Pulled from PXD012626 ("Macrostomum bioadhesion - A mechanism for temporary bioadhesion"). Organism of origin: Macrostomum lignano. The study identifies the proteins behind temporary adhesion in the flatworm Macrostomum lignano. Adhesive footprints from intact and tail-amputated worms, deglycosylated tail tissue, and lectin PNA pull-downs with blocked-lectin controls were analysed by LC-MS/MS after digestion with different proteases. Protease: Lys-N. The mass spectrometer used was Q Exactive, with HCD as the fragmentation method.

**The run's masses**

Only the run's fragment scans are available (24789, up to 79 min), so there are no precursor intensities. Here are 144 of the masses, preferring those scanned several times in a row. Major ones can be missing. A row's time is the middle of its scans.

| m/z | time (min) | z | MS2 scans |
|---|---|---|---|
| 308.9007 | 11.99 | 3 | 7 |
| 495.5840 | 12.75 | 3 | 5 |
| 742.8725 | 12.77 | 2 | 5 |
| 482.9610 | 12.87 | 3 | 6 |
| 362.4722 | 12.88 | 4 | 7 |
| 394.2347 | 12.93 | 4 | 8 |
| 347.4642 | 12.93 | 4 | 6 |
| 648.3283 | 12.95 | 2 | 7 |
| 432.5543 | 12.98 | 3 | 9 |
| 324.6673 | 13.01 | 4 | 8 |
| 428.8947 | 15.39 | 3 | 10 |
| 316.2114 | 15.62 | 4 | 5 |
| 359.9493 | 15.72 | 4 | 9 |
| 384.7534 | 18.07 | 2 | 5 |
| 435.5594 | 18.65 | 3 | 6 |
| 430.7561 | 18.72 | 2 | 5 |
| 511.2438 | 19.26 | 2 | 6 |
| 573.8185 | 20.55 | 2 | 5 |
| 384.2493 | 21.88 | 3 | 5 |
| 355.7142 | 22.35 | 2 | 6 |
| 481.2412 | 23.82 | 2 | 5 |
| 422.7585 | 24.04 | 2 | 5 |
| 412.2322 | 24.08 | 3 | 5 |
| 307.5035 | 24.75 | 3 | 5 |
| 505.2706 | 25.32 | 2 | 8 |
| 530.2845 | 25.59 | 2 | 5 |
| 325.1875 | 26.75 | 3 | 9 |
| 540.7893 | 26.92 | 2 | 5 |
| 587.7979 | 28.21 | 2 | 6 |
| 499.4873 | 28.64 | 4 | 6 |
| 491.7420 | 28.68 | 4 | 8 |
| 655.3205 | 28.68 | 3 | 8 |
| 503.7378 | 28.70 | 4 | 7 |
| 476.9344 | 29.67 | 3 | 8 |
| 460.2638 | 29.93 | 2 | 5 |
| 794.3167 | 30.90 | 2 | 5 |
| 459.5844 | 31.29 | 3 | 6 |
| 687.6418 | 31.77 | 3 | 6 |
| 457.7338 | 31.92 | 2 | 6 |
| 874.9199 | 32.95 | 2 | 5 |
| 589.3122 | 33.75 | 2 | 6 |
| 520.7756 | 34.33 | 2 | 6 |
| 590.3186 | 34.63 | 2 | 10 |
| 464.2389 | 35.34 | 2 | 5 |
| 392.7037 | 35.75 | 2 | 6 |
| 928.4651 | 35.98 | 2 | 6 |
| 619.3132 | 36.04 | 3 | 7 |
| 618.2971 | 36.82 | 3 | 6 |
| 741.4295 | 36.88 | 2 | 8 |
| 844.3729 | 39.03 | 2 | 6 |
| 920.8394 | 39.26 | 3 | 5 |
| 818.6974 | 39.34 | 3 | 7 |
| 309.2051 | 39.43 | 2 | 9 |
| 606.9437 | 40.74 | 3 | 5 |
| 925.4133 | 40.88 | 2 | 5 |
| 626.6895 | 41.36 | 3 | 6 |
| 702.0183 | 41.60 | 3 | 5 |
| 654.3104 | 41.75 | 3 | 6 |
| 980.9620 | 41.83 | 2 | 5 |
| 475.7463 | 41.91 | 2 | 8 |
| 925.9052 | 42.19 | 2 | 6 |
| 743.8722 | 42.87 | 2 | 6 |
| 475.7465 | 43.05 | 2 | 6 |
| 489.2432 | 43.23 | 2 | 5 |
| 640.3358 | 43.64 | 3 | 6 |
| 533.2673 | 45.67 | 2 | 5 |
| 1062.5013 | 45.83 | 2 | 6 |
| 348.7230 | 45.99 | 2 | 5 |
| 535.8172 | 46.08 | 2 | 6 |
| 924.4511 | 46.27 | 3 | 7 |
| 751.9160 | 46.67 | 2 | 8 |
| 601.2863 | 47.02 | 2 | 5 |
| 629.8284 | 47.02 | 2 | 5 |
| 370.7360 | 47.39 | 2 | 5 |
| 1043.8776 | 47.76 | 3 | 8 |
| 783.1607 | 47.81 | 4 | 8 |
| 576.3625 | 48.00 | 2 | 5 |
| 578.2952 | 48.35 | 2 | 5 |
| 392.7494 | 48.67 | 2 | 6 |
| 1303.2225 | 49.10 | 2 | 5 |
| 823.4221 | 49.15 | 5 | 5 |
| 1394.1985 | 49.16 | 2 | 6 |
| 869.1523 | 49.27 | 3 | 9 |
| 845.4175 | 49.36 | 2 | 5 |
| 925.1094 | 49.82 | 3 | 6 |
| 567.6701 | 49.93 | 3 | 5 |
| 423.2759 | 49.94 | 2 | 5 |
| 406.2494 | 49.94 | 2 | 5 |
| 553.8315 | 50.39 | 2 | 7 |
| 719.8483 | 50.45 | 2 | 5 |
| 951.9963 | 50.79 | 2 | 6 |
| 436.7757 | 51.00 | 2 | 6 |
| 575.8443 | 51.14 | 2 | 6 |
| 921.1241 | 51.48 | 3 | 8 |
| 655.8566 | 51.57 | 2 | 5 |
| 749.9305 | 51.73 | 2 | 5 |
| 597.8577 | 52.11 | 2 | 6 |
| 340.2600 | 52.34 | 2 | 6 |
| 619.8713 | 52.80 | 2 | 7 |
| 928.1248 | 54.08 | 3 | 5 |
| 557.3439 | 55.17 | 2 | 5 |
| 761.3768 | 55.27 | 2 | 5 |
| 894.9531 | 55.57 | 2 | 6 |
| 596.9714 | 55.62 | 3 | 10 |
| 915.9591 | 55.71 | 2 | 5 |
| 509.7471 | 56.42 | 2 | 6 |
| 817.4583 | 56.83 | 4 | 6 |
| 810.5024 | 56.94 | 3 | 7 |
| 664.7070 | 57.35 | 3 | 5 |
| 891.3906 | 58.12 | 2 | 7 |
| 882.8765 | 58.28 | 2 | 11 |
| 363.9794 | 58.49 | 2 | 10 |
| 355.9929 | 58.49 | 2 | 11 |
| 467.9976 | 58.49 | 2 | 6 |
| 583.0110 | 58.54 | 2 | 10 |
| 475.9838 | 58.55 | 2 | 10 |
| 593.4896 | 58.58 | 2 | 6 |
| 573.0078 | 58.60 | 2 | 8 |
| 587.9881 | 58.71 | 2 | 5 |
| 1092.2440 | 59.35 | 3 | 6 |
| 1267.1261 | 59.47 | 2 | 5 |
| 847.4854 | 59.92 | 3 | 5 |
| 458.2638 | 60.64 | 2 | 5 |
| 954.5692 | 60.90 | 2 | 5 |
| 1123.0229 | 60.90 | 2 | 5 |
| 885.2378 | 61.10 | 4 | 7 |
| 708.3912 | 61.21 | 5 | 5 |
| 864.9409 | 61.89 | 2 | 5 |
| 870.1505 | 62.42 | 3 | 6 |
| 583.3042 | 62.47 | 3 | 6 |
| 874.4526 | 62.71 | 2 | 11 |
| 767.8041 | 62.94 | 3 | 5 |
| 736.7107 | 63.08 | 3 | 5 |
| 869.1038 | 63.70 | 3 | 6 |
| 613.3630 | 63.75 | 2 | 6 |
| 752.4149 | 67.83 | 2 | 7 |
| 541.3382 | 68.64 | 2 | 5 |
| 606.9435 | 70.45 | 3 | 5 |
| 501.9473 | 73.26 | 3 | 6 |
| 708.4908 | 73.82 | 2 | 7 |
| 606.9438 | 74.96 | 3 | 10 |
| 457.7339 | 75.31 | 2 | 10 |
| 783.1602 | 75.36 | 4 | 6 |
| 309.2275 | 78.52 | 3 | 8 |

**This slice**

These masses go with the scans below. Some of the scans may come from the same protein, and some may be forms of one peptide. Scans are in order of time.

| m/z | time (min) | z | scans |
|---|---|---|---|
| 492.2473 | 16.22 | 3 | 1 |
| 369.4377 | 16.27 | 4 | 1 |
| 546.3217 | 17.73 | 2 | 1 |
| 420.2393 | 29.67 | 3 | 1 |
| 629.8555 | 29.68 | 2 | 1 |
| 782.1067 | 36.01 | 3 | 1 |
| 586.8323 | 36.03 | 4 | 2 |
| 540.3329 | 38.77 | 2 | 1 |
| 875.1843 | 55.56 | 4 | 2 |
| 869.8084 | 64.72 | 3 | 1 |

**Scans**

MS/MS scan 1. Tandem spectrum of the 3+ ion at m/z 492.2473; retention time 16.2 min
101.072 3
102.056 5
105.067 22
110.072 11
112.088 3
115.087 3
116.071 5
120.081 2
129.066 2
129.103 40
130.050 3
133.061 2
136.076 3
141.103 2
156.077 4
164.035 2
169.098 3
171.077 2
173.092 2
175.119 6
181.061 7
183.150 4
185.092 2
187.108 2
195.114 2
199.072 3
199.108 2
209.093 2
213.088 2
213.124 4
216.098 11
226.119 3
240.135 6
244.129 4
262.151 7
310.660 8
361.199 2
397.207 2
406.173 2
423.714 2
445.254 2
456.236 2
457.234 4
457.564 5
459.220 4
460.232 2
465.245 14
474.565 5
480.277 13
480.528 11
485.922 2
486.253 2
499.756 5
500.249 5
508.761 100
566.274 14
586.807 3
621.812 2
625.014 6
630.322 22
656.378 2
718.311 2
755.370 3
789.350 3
Assigned peaks: [(508.761, "y9^2+"), (630.322, "y11^2+"), (566.274, "y10^2+"), (216.098, "b2"), (310.660, "y5^2+"), (262.151, "y2"), (500.249, "y9-NH3^2+"), (499.756, "y9-H2O^2+"), (459.220, "b4"), (244.129, "int KD"), (199.072, "b2-NH3"), (789.350, "y7-NH3"), (112.088, "R-NH3 immonium"), (101.072, "Q immonium"), (621.812, "y11-NH3^2+"), (185.092, "int DP-CO"), (460.232, "y8^2+"), (397.207, "int DPLA"), (213.088, "int DP"), (718.311, "y6-NH3")]
First choice: SQKDPLADRSDRS
Match probability: 0.99

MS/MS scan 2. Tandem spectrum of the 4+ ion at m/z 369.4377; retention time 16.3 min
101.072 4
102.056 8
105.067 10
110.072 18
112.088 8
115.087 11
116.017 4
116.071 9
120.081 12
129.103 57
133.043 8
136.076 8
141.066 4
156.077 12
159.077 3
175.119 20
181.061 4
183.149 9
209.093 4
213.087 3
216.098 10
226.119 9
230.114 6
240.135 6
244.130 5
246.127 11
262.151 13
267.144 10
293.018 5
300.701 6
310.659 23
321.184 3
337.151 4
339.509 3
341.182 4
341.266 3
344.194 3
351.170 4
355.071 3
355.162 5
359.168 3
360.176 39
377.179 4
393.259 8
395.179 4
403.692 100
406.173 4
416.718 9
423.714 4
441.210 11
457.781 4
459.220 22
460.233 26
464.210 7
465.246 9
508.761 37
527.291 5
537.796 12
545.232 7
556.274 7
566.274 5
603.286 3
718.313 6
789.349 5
The same neutral mass as scan 1, at another charge and at about the same time. Recurring here: scan 1's b2, b4, y2, y5^2+, y8^2+, y9^2+ and y10^2+.
Assigned peaks: [(403.692, "y7^2+"), (508.761, "y9^2+"), (460.233, "y8^2+"), (310.659, "y5^2+"), (459.220, "b4"), (262.151, "y2"), (441.210, "b4-H2O"), (216.098, "b2"), (112.088, "R-NH3 immonium"), (556.274, "b5"), (464.210, "y4"), (718.313, "y6-NH3"), (230.114, "b4^2+"), (244.130, "int KD"), (789.349, "y7-NH3"), (566.274, "y10^2+"), (377.179, "y3"), (395.179, "y7-NH3^2+"), (341.182, "int KDP"), (101.072, "Q immonium"), (603.286, "y5-NH3"), (359.168, "y3-H2O"), (213.087, "int DP"), (339.509, "y9^3+"), (344.194, "b3")]
First choice: SQKDPLADRSDRS
Match probability: 0.99

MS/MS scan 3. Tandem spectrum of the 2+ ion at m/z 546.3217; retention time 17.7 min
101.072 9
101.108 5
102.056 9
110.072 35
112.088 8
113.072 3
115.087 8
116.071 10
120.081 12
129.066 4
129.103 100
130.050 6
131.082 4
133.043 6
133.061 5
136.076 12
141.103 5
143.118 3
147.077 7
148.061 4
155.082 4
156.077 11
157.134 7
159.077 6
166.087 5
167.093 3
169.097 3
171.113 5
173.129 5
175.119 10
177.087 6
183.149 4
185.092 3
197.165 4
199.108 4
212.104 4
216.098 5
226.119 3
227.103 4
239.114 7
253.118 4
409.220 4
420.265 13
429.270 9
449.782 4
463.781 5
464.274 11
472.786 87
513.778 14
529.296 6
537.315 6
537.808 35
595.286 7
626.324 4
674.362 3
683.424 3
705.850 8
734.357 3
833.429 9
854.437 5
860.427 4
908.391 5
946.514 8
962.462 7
Assigned peaks: [(537.808, "precursor-NH3^2+"), (420.265, "b7^2+"), (120.081, "F immonium"), (102.056, "E immonium"), (833.429, "y7-NH3"), (946.514, "y8-NH3"), (112.088, "R-NH3 immonium"), (595.286, "y5"), (537.315, "precursor-H2O^2+"), (463.781, "b8^2+"), (166.087, "y1"), (101.108, "a1"), (409.220, "y3"), (253.118, "y2"), (683.424, "b6"), (734.357, "y6-NH3")]
First choice: KLVRGERSF
Match probability: 0.85

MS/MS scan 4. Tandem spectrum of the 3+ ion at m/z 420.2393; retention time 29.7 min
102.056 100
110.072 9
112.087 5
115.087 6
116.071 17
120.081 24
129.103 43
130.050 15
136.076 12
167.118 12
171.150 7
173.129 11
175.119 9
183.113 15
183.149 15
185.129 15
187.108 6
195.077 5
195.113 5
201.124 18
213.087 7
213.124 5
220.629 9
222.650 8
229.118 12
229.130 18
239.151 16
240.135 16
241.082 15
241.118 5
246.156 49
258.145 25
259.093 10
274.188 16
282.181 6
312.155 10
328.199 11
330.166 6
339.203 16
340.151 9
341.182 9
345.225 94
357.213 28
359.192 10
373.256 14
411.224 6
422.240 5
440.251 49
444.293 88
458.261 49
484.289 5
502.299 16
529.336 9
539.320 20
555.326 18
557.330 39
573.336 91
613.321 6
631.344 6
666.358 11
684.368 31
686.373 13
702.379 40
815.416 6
Assigned peaks: [(102.056, "E immonium"), (345.225, "y3"), (573.336, "y5"), (444.293, "y4"), (246.156, "y2"), (440.251, "b4-H2O"), (458.261, "b4"), (702.379, "y6"), (557.330, "b5"), (684.368, "y6-H2O"), (357.213, "b3"), (258.145, "b2"), (539.320, "b5-H2O"), (201.124, "int VT"), (555.326, "y5-H2O"), (229.130, "y2-NH3"), (339.203, "b3-H2O"), (240.135, "b2-H2O"), (241.082, "int EE-H2O"), (183.113, "int VT-H2O"), (686.373, "b6"), (229.118, "int EV"), (173.129, "int VT-CO"), (328.199, "y3-NH3"), (259.093, "int EE"), (312.155, "int EVT-H2O"), (529.336, "a5"), (220.629, "b4-H2O^2+"), (222.650, "y4^2+"), (815.416, "b7"), (330.166, "int EVT"), (484.289, "int EVVR"), (241.118, "b2-NH3"), (112.087, "R-NH3 immonium")]
First choice: KEVTVEEVVRA
Match probability: 0.99

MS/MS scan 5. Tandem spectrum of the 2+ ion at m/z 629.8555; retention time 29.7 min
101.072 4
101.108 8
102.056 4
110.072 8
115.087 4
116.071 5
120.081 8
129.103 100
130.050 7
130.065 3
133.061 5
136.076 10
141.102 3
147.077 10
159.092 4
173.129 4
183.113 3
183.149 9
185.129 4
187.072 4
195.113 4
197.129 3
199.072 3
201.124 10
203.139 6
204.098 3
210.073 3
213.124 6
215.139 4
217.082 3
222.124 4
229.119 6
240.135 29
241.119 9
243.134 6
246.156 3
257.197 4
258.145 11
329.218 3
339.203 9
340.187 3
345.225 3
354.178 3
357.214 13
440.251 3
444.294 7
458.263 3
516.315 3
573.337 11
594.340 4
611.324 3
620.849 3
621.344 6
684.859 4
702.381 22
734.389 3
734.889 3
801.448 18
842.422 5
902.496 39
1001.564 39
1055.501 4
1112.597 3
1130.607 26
The same neutral mass as scan 4, in a different charge state and at about the same time. The peaks in common include scan 4's b2, b3, b4, y2, y3, y4, y5 and y6.
Assigned peaks: [(1001.564, "y9"), (902.496, "y8"), (240.135, "b2-H2O"), (1130.607, "y10"), (702.381, "y6"), (801.448, "y7"), (357.214, "b3"), (573.337, "y5"), (258.145, "b2"), (201.124, "int VT"), (241.119, "b2-NH3"), (339.203, "b3-H2O"), (101.108, "a1"), (444.294, "y4"), (229.119, "int EV"), (621.344, "precursor-NH3^2+"), (102.056, "E immonium"), (173.129, "int VT-CO"), (329.218, "a3"), (440.251, "b4-H2O"), (246.156, "y2"), (1112.597, "y10-H2O"), (458.263, "b4"), (340.187, "b3-NH3"), (620.849, "precursor-H2O^2+"), (345.225, "y3"), (183.113, "int VT-H2O")]
First choice: KEVTVEEVVRA
Match probability: 0.99

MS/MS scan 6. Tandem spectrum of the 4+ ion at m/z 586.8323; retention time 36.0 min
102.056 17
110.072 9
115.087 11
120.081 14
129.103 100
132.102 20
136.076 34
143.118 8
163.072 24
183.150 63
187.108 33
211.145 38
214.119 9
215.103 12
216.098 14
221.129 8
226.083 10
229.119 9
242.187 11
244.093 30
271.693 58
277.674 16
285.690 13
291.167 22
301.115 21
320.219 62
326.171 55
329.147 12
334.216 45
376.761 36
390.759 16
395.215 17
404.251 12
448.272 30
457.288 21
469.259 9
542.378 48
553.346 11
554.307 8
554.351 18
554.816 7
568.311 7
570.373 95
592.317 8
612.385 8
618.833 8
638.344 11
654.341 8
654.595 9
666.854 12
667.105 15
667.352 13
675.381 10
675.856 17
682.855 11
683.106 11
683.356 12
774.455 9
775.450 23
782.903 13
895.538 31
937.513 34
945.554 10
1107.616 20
Assigned peaks: [(570.373, "b5"), (326.171, "int PLD"), (542.378, "a5"), (334.216, "b6^2+"), (136.076, "Y immonium"), (937.513, "y8"), (895.538, "b8"), (448.272, "b8^2+"), (163.072, "y2"), (291.167, "y3"), (301.115, "int NEG"), (457.288, "b4"), (1107.616, "y10"), (675.856, "y12^2+"), (102.056, "E immonium"), (390.759, "b7^2+"), (285.690, "b5^2+"), (667.352, "y12-H2O^2+ iso1"), (782.903, "y14^2+"), (329.147, "int DVN"), (666.854, "y12-H2O^2+"), (404.251, "y4"), (553.346, "b5-NH3"), (675.381, "y6"), (774.455, "y7"), (469.259, "y8^2+"), (554.307, "y10^2+"), (618.833, "y11^2+"), (592.317, "y16^3+")]
First choice: KRTAIPLDVNEGIYVRDIKSG
Match probability: 0.99

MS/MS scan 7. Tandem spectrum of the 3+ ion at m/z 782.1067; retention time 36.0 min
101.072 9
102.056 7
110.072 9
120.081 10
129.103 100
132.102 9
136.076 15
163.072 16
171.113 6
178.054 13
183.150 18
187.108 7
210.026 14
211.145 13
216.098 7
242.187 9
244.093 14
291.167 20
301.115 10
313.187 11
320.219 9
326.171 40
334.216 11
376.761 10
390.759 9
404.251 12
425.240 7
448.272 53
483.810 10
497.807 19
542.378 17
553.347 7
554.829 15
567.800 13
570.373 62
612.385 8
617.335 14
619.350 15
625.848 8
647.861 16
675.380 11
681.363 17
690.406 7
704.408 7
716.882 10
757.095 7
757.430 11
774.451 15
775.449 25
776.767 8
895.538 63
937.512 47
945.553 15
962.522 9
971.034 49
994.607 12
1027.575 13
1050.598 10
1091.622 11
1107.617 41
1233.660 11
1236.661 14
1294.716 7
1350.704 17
Same neutral mass as scan 6, in a different charge state and at about the same time. The peaks in common include scan 6's b8^2+, y2, y3, y4, y6, y7, y8 and y10.
Assigned peaks: [(895.538, "b8"), (570.373, "b5"), (448.272, "b8^2+"), (971.034, "b17^2+"), (937.512, "y8"), (1107.617, "y10"), (326.171, "int PLD"), (291.167, "y3"), (497.807, "b9^2+"), (183.150, "int IP-CO"), (542.378, "a5"), (1350.704, "y12"), (163.072, "y2"), (647.861, "b12^2+"), (619.350, "b11^2+"), (136.076, "Y immonium"), (554.829, "b10^2+"), (774.451, "y7"), (244.093, "int NE"), (1236.661, "y11"), (1027.575, "b18^2+"), (211.145, "int IP"), (994.607, "b9"), (404.251, "y4"), (675.380, "y6"), (334.216, "b6^2+"), (1091.622, "b19^2+"), (716.882, "y13-NH3^2+"), (301.115, "int NEG"), (1050.598, "y9"), (390.759, "b7^2+"), (242.187, "int IK"), (962.522, "b17-NH3^2+"), (704.408, "b13^2+"), (102.056, "E immonium"), (553.347, "b5-NH3"), (1294.716, "b12"), (216.098, "int NE-CO"), (425.240, "int PLDV"), (171.113, "int GI")]
First choice: KRTAIPLDVNEGIYVRDIKSG
Match probability: 0.99

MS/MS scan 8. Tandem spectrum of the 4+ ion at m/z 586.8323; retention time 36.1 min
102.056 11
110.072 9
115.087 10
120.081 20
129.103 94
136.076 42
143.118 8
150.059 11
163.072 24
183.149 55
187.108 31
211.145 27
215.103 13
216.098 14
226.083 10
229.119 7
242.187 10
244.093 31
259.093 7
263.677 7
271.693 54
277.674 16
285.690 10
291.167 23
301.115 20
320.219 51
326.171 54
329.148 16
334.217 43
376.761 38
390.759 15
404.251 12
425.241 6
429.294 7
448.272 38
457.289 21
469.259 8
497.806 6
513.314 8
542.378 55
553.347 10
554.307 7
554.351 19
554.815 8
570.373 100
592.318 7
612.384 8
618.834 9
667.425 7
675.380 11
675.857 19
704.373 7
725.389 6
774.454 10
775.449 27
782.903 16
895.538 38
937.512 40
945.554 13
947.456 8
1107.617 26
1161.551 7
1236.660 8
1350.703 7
Same precursor as scan 6 and at about the same time. Shared peaks include that scan's y8, y8^2+, y10, y10^2+, y11^2+, y12^2+, y14^2+ and y16^3+.
Assigned peaks: [(570.373, "b5"), (183.149, "int IP-CO"), (542.378, "a5"), (326.171, "int PLD"), (334.217, "b6^2+"), (136.076, "Y immonium"), (937.512, "y8"), (448.272, "b8^2+"), (895.538, "b8"), (244.093, "int NE"), (187.108, "int DV-CO"), (211.145, "int IP"), (1107.617, "y10"), (163.072, "y2"), (291.167, "y3"), (457.289, "b4"), (301.115, "int NEG"), (675.857, "y12^2+"), (329.148, "int DVN"), (782.903, "y14^2+"), (390.759, "b7^2+"), (216.098, "int NE-CO"), (215.103, "int DV"), (404.251, "y4"), (675.380, "y6"), (102.056, "E immonium"), (774.454, "y7"), (553.347, "b5-NH3"), (242.187, "int IK"), (285.690, "b5^2+"), (226.083, "int NE-H2O"), (618.834, "y11^2+"), (513.314, "int RDIK"), (469.259, "y8^2+"), (1236.660, "y11"), (592.318, "y16^3+"), (429.294, "a4"), (554.307, "y10^2+"), (667.425, "b6"), (229.119, "int LD"), (1350.703, "y12"), (425.241, "int PLDV"), (725.389, "y13^2+"), (497.806, "b9^2+")]
First choice: KRTAIPLDVNEGIYVRDIKSG
Match probability: 0.99

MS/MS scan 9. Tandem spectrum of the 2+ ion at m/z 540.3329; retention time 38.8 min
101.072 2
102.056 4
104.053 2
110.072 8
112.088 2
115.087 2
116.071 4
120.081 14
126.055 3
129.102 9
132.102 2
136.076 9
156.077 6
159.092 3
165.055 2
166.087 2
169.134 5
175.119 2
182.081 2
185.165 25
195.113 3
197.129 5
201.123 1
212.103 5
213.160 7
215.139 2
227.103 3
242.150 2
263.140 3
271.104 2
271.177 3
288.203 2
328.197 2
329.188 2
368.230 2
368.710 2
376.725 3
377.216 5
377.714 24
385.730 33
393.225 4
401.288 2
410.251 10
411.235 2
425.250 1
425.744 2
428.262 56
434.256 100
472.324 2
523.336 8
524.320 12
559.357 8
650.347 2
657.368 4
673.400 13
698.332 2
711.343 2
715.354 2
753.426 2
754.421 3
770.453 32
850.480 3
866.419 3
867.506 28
Assigned peaks: [(434.256, "y8^2+"), (428.262, "int SALR"), (385.730, "y7^2+"), (770.453, "y7"), (867.506, "y8"), (185.165, "a2"), (673.400, "y6"), (559.357, "y5"), (213.160, "b2"), (169.134, "int VP-CO"), (377.216, "y7-NH3^2+"), (197.129, "int VP"), (212.103, "int PN"), (271.177, "y2-NH3"), (376.725, "y7-H2O^2+"), (195.113, "int PP"), (850.480, "y8-NH3"), (328.197, "y6-H2O^2+"), (132.102, "y1"), (472.324, "y4"), (288.203, "y2"), (401.288, "y3"), (425.744, "y8-NH3^2+"), (112.088, "R-NH3 immonium"), (753.426, "y7-NH3"), (425.250, "y8-H2O^2+")]
First choice: IVPPNSALRL
Match probability: 0.99

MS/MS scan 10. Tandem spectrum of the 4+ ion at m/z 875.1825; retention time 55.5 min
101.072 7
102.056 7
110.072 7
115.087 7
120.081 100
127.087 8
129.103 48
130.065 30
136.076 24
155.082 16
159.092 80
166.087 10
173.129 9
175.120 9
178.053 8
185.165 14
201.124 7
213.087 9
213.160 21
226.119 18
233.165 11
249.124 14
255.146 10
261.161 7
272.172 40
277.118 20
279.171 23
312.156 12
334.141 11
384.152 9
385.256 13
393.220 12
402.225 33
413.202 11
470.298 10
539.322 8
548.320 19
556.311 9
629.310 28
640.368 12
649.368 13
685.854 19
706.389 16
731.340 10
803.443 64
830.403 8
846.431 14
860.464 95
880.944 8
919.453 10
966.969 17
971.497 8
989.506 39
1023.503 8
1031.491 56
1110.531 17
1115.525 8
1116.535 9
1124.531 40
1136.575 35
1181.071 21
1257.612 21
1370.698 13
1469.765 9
Assigned peaks: [(120.081, "F immonium"), (860.464, "y8"), (159.092, "W immonium"), (803.443, "y7"), (1031.491, "b19^2+"), (272.172, "y2"), (1124.531, "b20^2+"), (989.506, "y9"), (1136.575, "y10"), (402.225, "y7^2+"), (136.076, "Y immonium"), (1181.071, "b21^2+"), (277.118, "int FE"), (548.320, "y4"), (966.969, "b18^2+"), (155.082, "int GP"), (706.389, "y6"), (249.124, "int FT"), (649.368, "y5"), (385.256, "y3"), (393.220, "y7-H2O^2+"), (334.141, "int FEG"), (233.165, "int LF-CO"), (255.146, "y2-NH3"), (919.453, "b8"), (175.120, "y1"), (173.129, "int VT-CO"), (556.311, "b5"), (880.944, "b16^2+"), (127.087, "int GP-CO"), (1115.525, "b20-H2O^2+"), (1023.503, "y18-NH3^2+"), (971.497, "y9-H2O"), (102.056, "E immonium"), (201.124, "int VT"), (101.072, "Q immonium"), (261.161, "int LF")]
First choice: KAQLDFTDEADVTRVAGDEWLFEGPGTYLPR picked at isotope +1
Match probability: 0.99

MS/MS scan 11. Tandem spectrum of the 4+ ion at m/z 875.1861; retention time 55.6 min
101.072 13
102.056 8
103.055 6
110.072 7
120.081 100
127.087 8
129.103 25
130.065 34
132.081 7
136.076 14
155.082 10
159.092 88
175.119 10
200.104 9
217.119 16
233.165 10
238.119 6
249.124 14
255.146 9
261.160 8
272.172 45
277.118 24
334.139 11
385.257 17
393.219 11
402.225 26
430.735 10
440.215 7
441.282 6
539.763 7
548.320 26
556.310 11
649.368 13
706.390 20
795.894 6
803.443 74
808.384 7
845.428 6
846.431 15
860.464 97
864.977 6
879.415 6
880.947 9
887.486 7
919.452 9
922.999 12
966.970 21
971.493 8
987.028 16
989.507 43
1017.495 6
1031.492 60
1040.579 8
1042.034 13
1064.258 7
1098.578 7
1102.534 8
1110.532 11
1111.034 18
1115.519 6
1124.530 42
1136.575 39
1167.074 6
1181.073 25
Assigned peaks: [(120.081, "F immonium"), (860.464, "y8"), (159.092, "W immonium"), (803.443, "y7"), (1031.492, "b19^2+"), (272.172, "y2"), (989.507, "y9"), (1124.530, "b20^2+"), (1136.575, "y10"), (402.225, "y7^2+"), (548.320, "y4"), (1181.073, "b21^2+"), (277.118, "int FE"), (966.970, "b18^2+"), (706.390, "y6"), (385.257, "y3"), (136.076, "Y immonium"), (249.124, "int FT"), (649.368, "y5"), (101.072, "Q immonium"), (556.310, "b5"), (393.219, "y7-H2O^2+"), (334.139, "int FEG"), (155.082, "int GP"), (430.735, "y8^2+"), (233.165, "int LF-CO"), (175.119, "y1"), (255.146, "y2-NH3"), (200.104, "int AQ"), (919.452, "b8"), (880.947, "b16^2+"), (261.160, "int LF"), (102.056, "E immonium"), (971.493, "y9-H2O"), (127.087, "int GP-CO"), (795.894, "b14^2+"), (441.282, "b4"), (845.428, "b15^2+"), (1115.519, "b20-H2O^2+")]
First choice: KAQLDFTDEADVTRVAGDEWLFEGPGTYLPR picked at isotope +1
Match probability: 0.99

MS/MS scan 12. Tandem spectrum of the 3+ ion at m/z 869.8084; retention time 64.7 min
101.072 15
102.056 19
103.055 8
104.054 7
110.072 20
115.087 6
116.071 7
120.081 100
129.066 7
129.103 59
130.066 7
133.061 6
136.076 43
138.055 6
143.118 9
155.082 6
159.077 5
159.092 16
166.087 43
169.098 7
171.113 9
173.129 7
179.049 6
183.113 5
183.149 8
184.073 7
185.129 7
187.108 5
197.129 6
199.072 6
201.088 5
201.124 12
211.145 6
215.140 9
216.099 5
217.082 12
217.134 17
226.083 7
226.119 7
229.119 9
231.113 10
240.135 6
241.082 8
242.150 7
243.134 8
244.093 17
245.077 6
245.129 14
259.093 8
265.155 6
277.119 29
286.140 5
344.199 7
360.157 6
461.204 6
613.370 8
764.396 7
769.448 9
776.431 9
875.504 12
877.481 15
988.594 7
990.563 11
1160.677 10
Assigned peaks: [(120.081, "F immonium"), (166.087, "y1"), (136.076, "Y immonium"), (277.119, "y2-H2O"), (102.056, "E immonium"), (877.481, "y7"), (101.072, "Q immonium"), (875.504, "b8"), (990.563, "y8"), (1160.677, "y10"), (776.431, "b7"), (613.370, "b6"), (764.396, "y6"), (988.594, "b9"), (169.098, "b2-NH3")]
First choice: KGIQSVYVLSENEGLILRALEEF
Match probability: 0.90

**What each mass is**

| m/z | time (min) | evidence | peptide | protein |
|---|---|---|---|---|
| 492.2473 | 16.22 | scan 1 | SQKDPLADRSDRS | Major vault protein (A0A1I8JD39) |
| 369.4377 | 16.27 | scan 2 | SQKDPLADRSDRS | Major vault protein (A0A1I8JD39) |
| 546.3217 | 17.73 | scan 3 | KLVRGERSF | Major vault protein (A0A1I8JD39) |
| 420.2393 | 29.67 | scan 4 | KEVTVEEVVRA | Major vault protein (A0A1I8JD39) |
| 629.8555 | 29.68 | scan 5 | KEVTVEEVVRA | Major vault protein (A0A1I8JD39) |
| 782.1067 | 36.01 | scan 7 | KRTAIPLDVNEGIYVRDIKSG | Major vault protein (A0A1I8JD39) |
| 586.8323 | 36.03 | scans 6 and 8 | KRTAIPLDVNEGIYVRDIKSG | Major vault protein (A0A1I8JD39) |
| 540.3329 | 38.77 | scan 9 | IVPPNSALRL | Major vault protein (A0A1I8JD39) |
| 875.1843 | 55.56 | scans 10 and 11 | KAQLDFTDEADVTRVAGDEWLFEGPGTYLPR picked at isotope +1 | Major vault protein (A0A1I8JD39) |
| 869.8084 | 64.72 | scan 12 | KGIQSVYVLSENEGLILRALEEF | Major vault protein (A0A1I8JD39) |

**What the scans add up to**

- Scans 1, 2, 3, 4, 5, 6, 7, 8, 9, 10, 11 and 12: 7 peptides of Major vault protein (A0A1I8JD39). These scans cover residues 121-172, 307-315, 325-347, 380-400 and 433-445 of its 861 residues.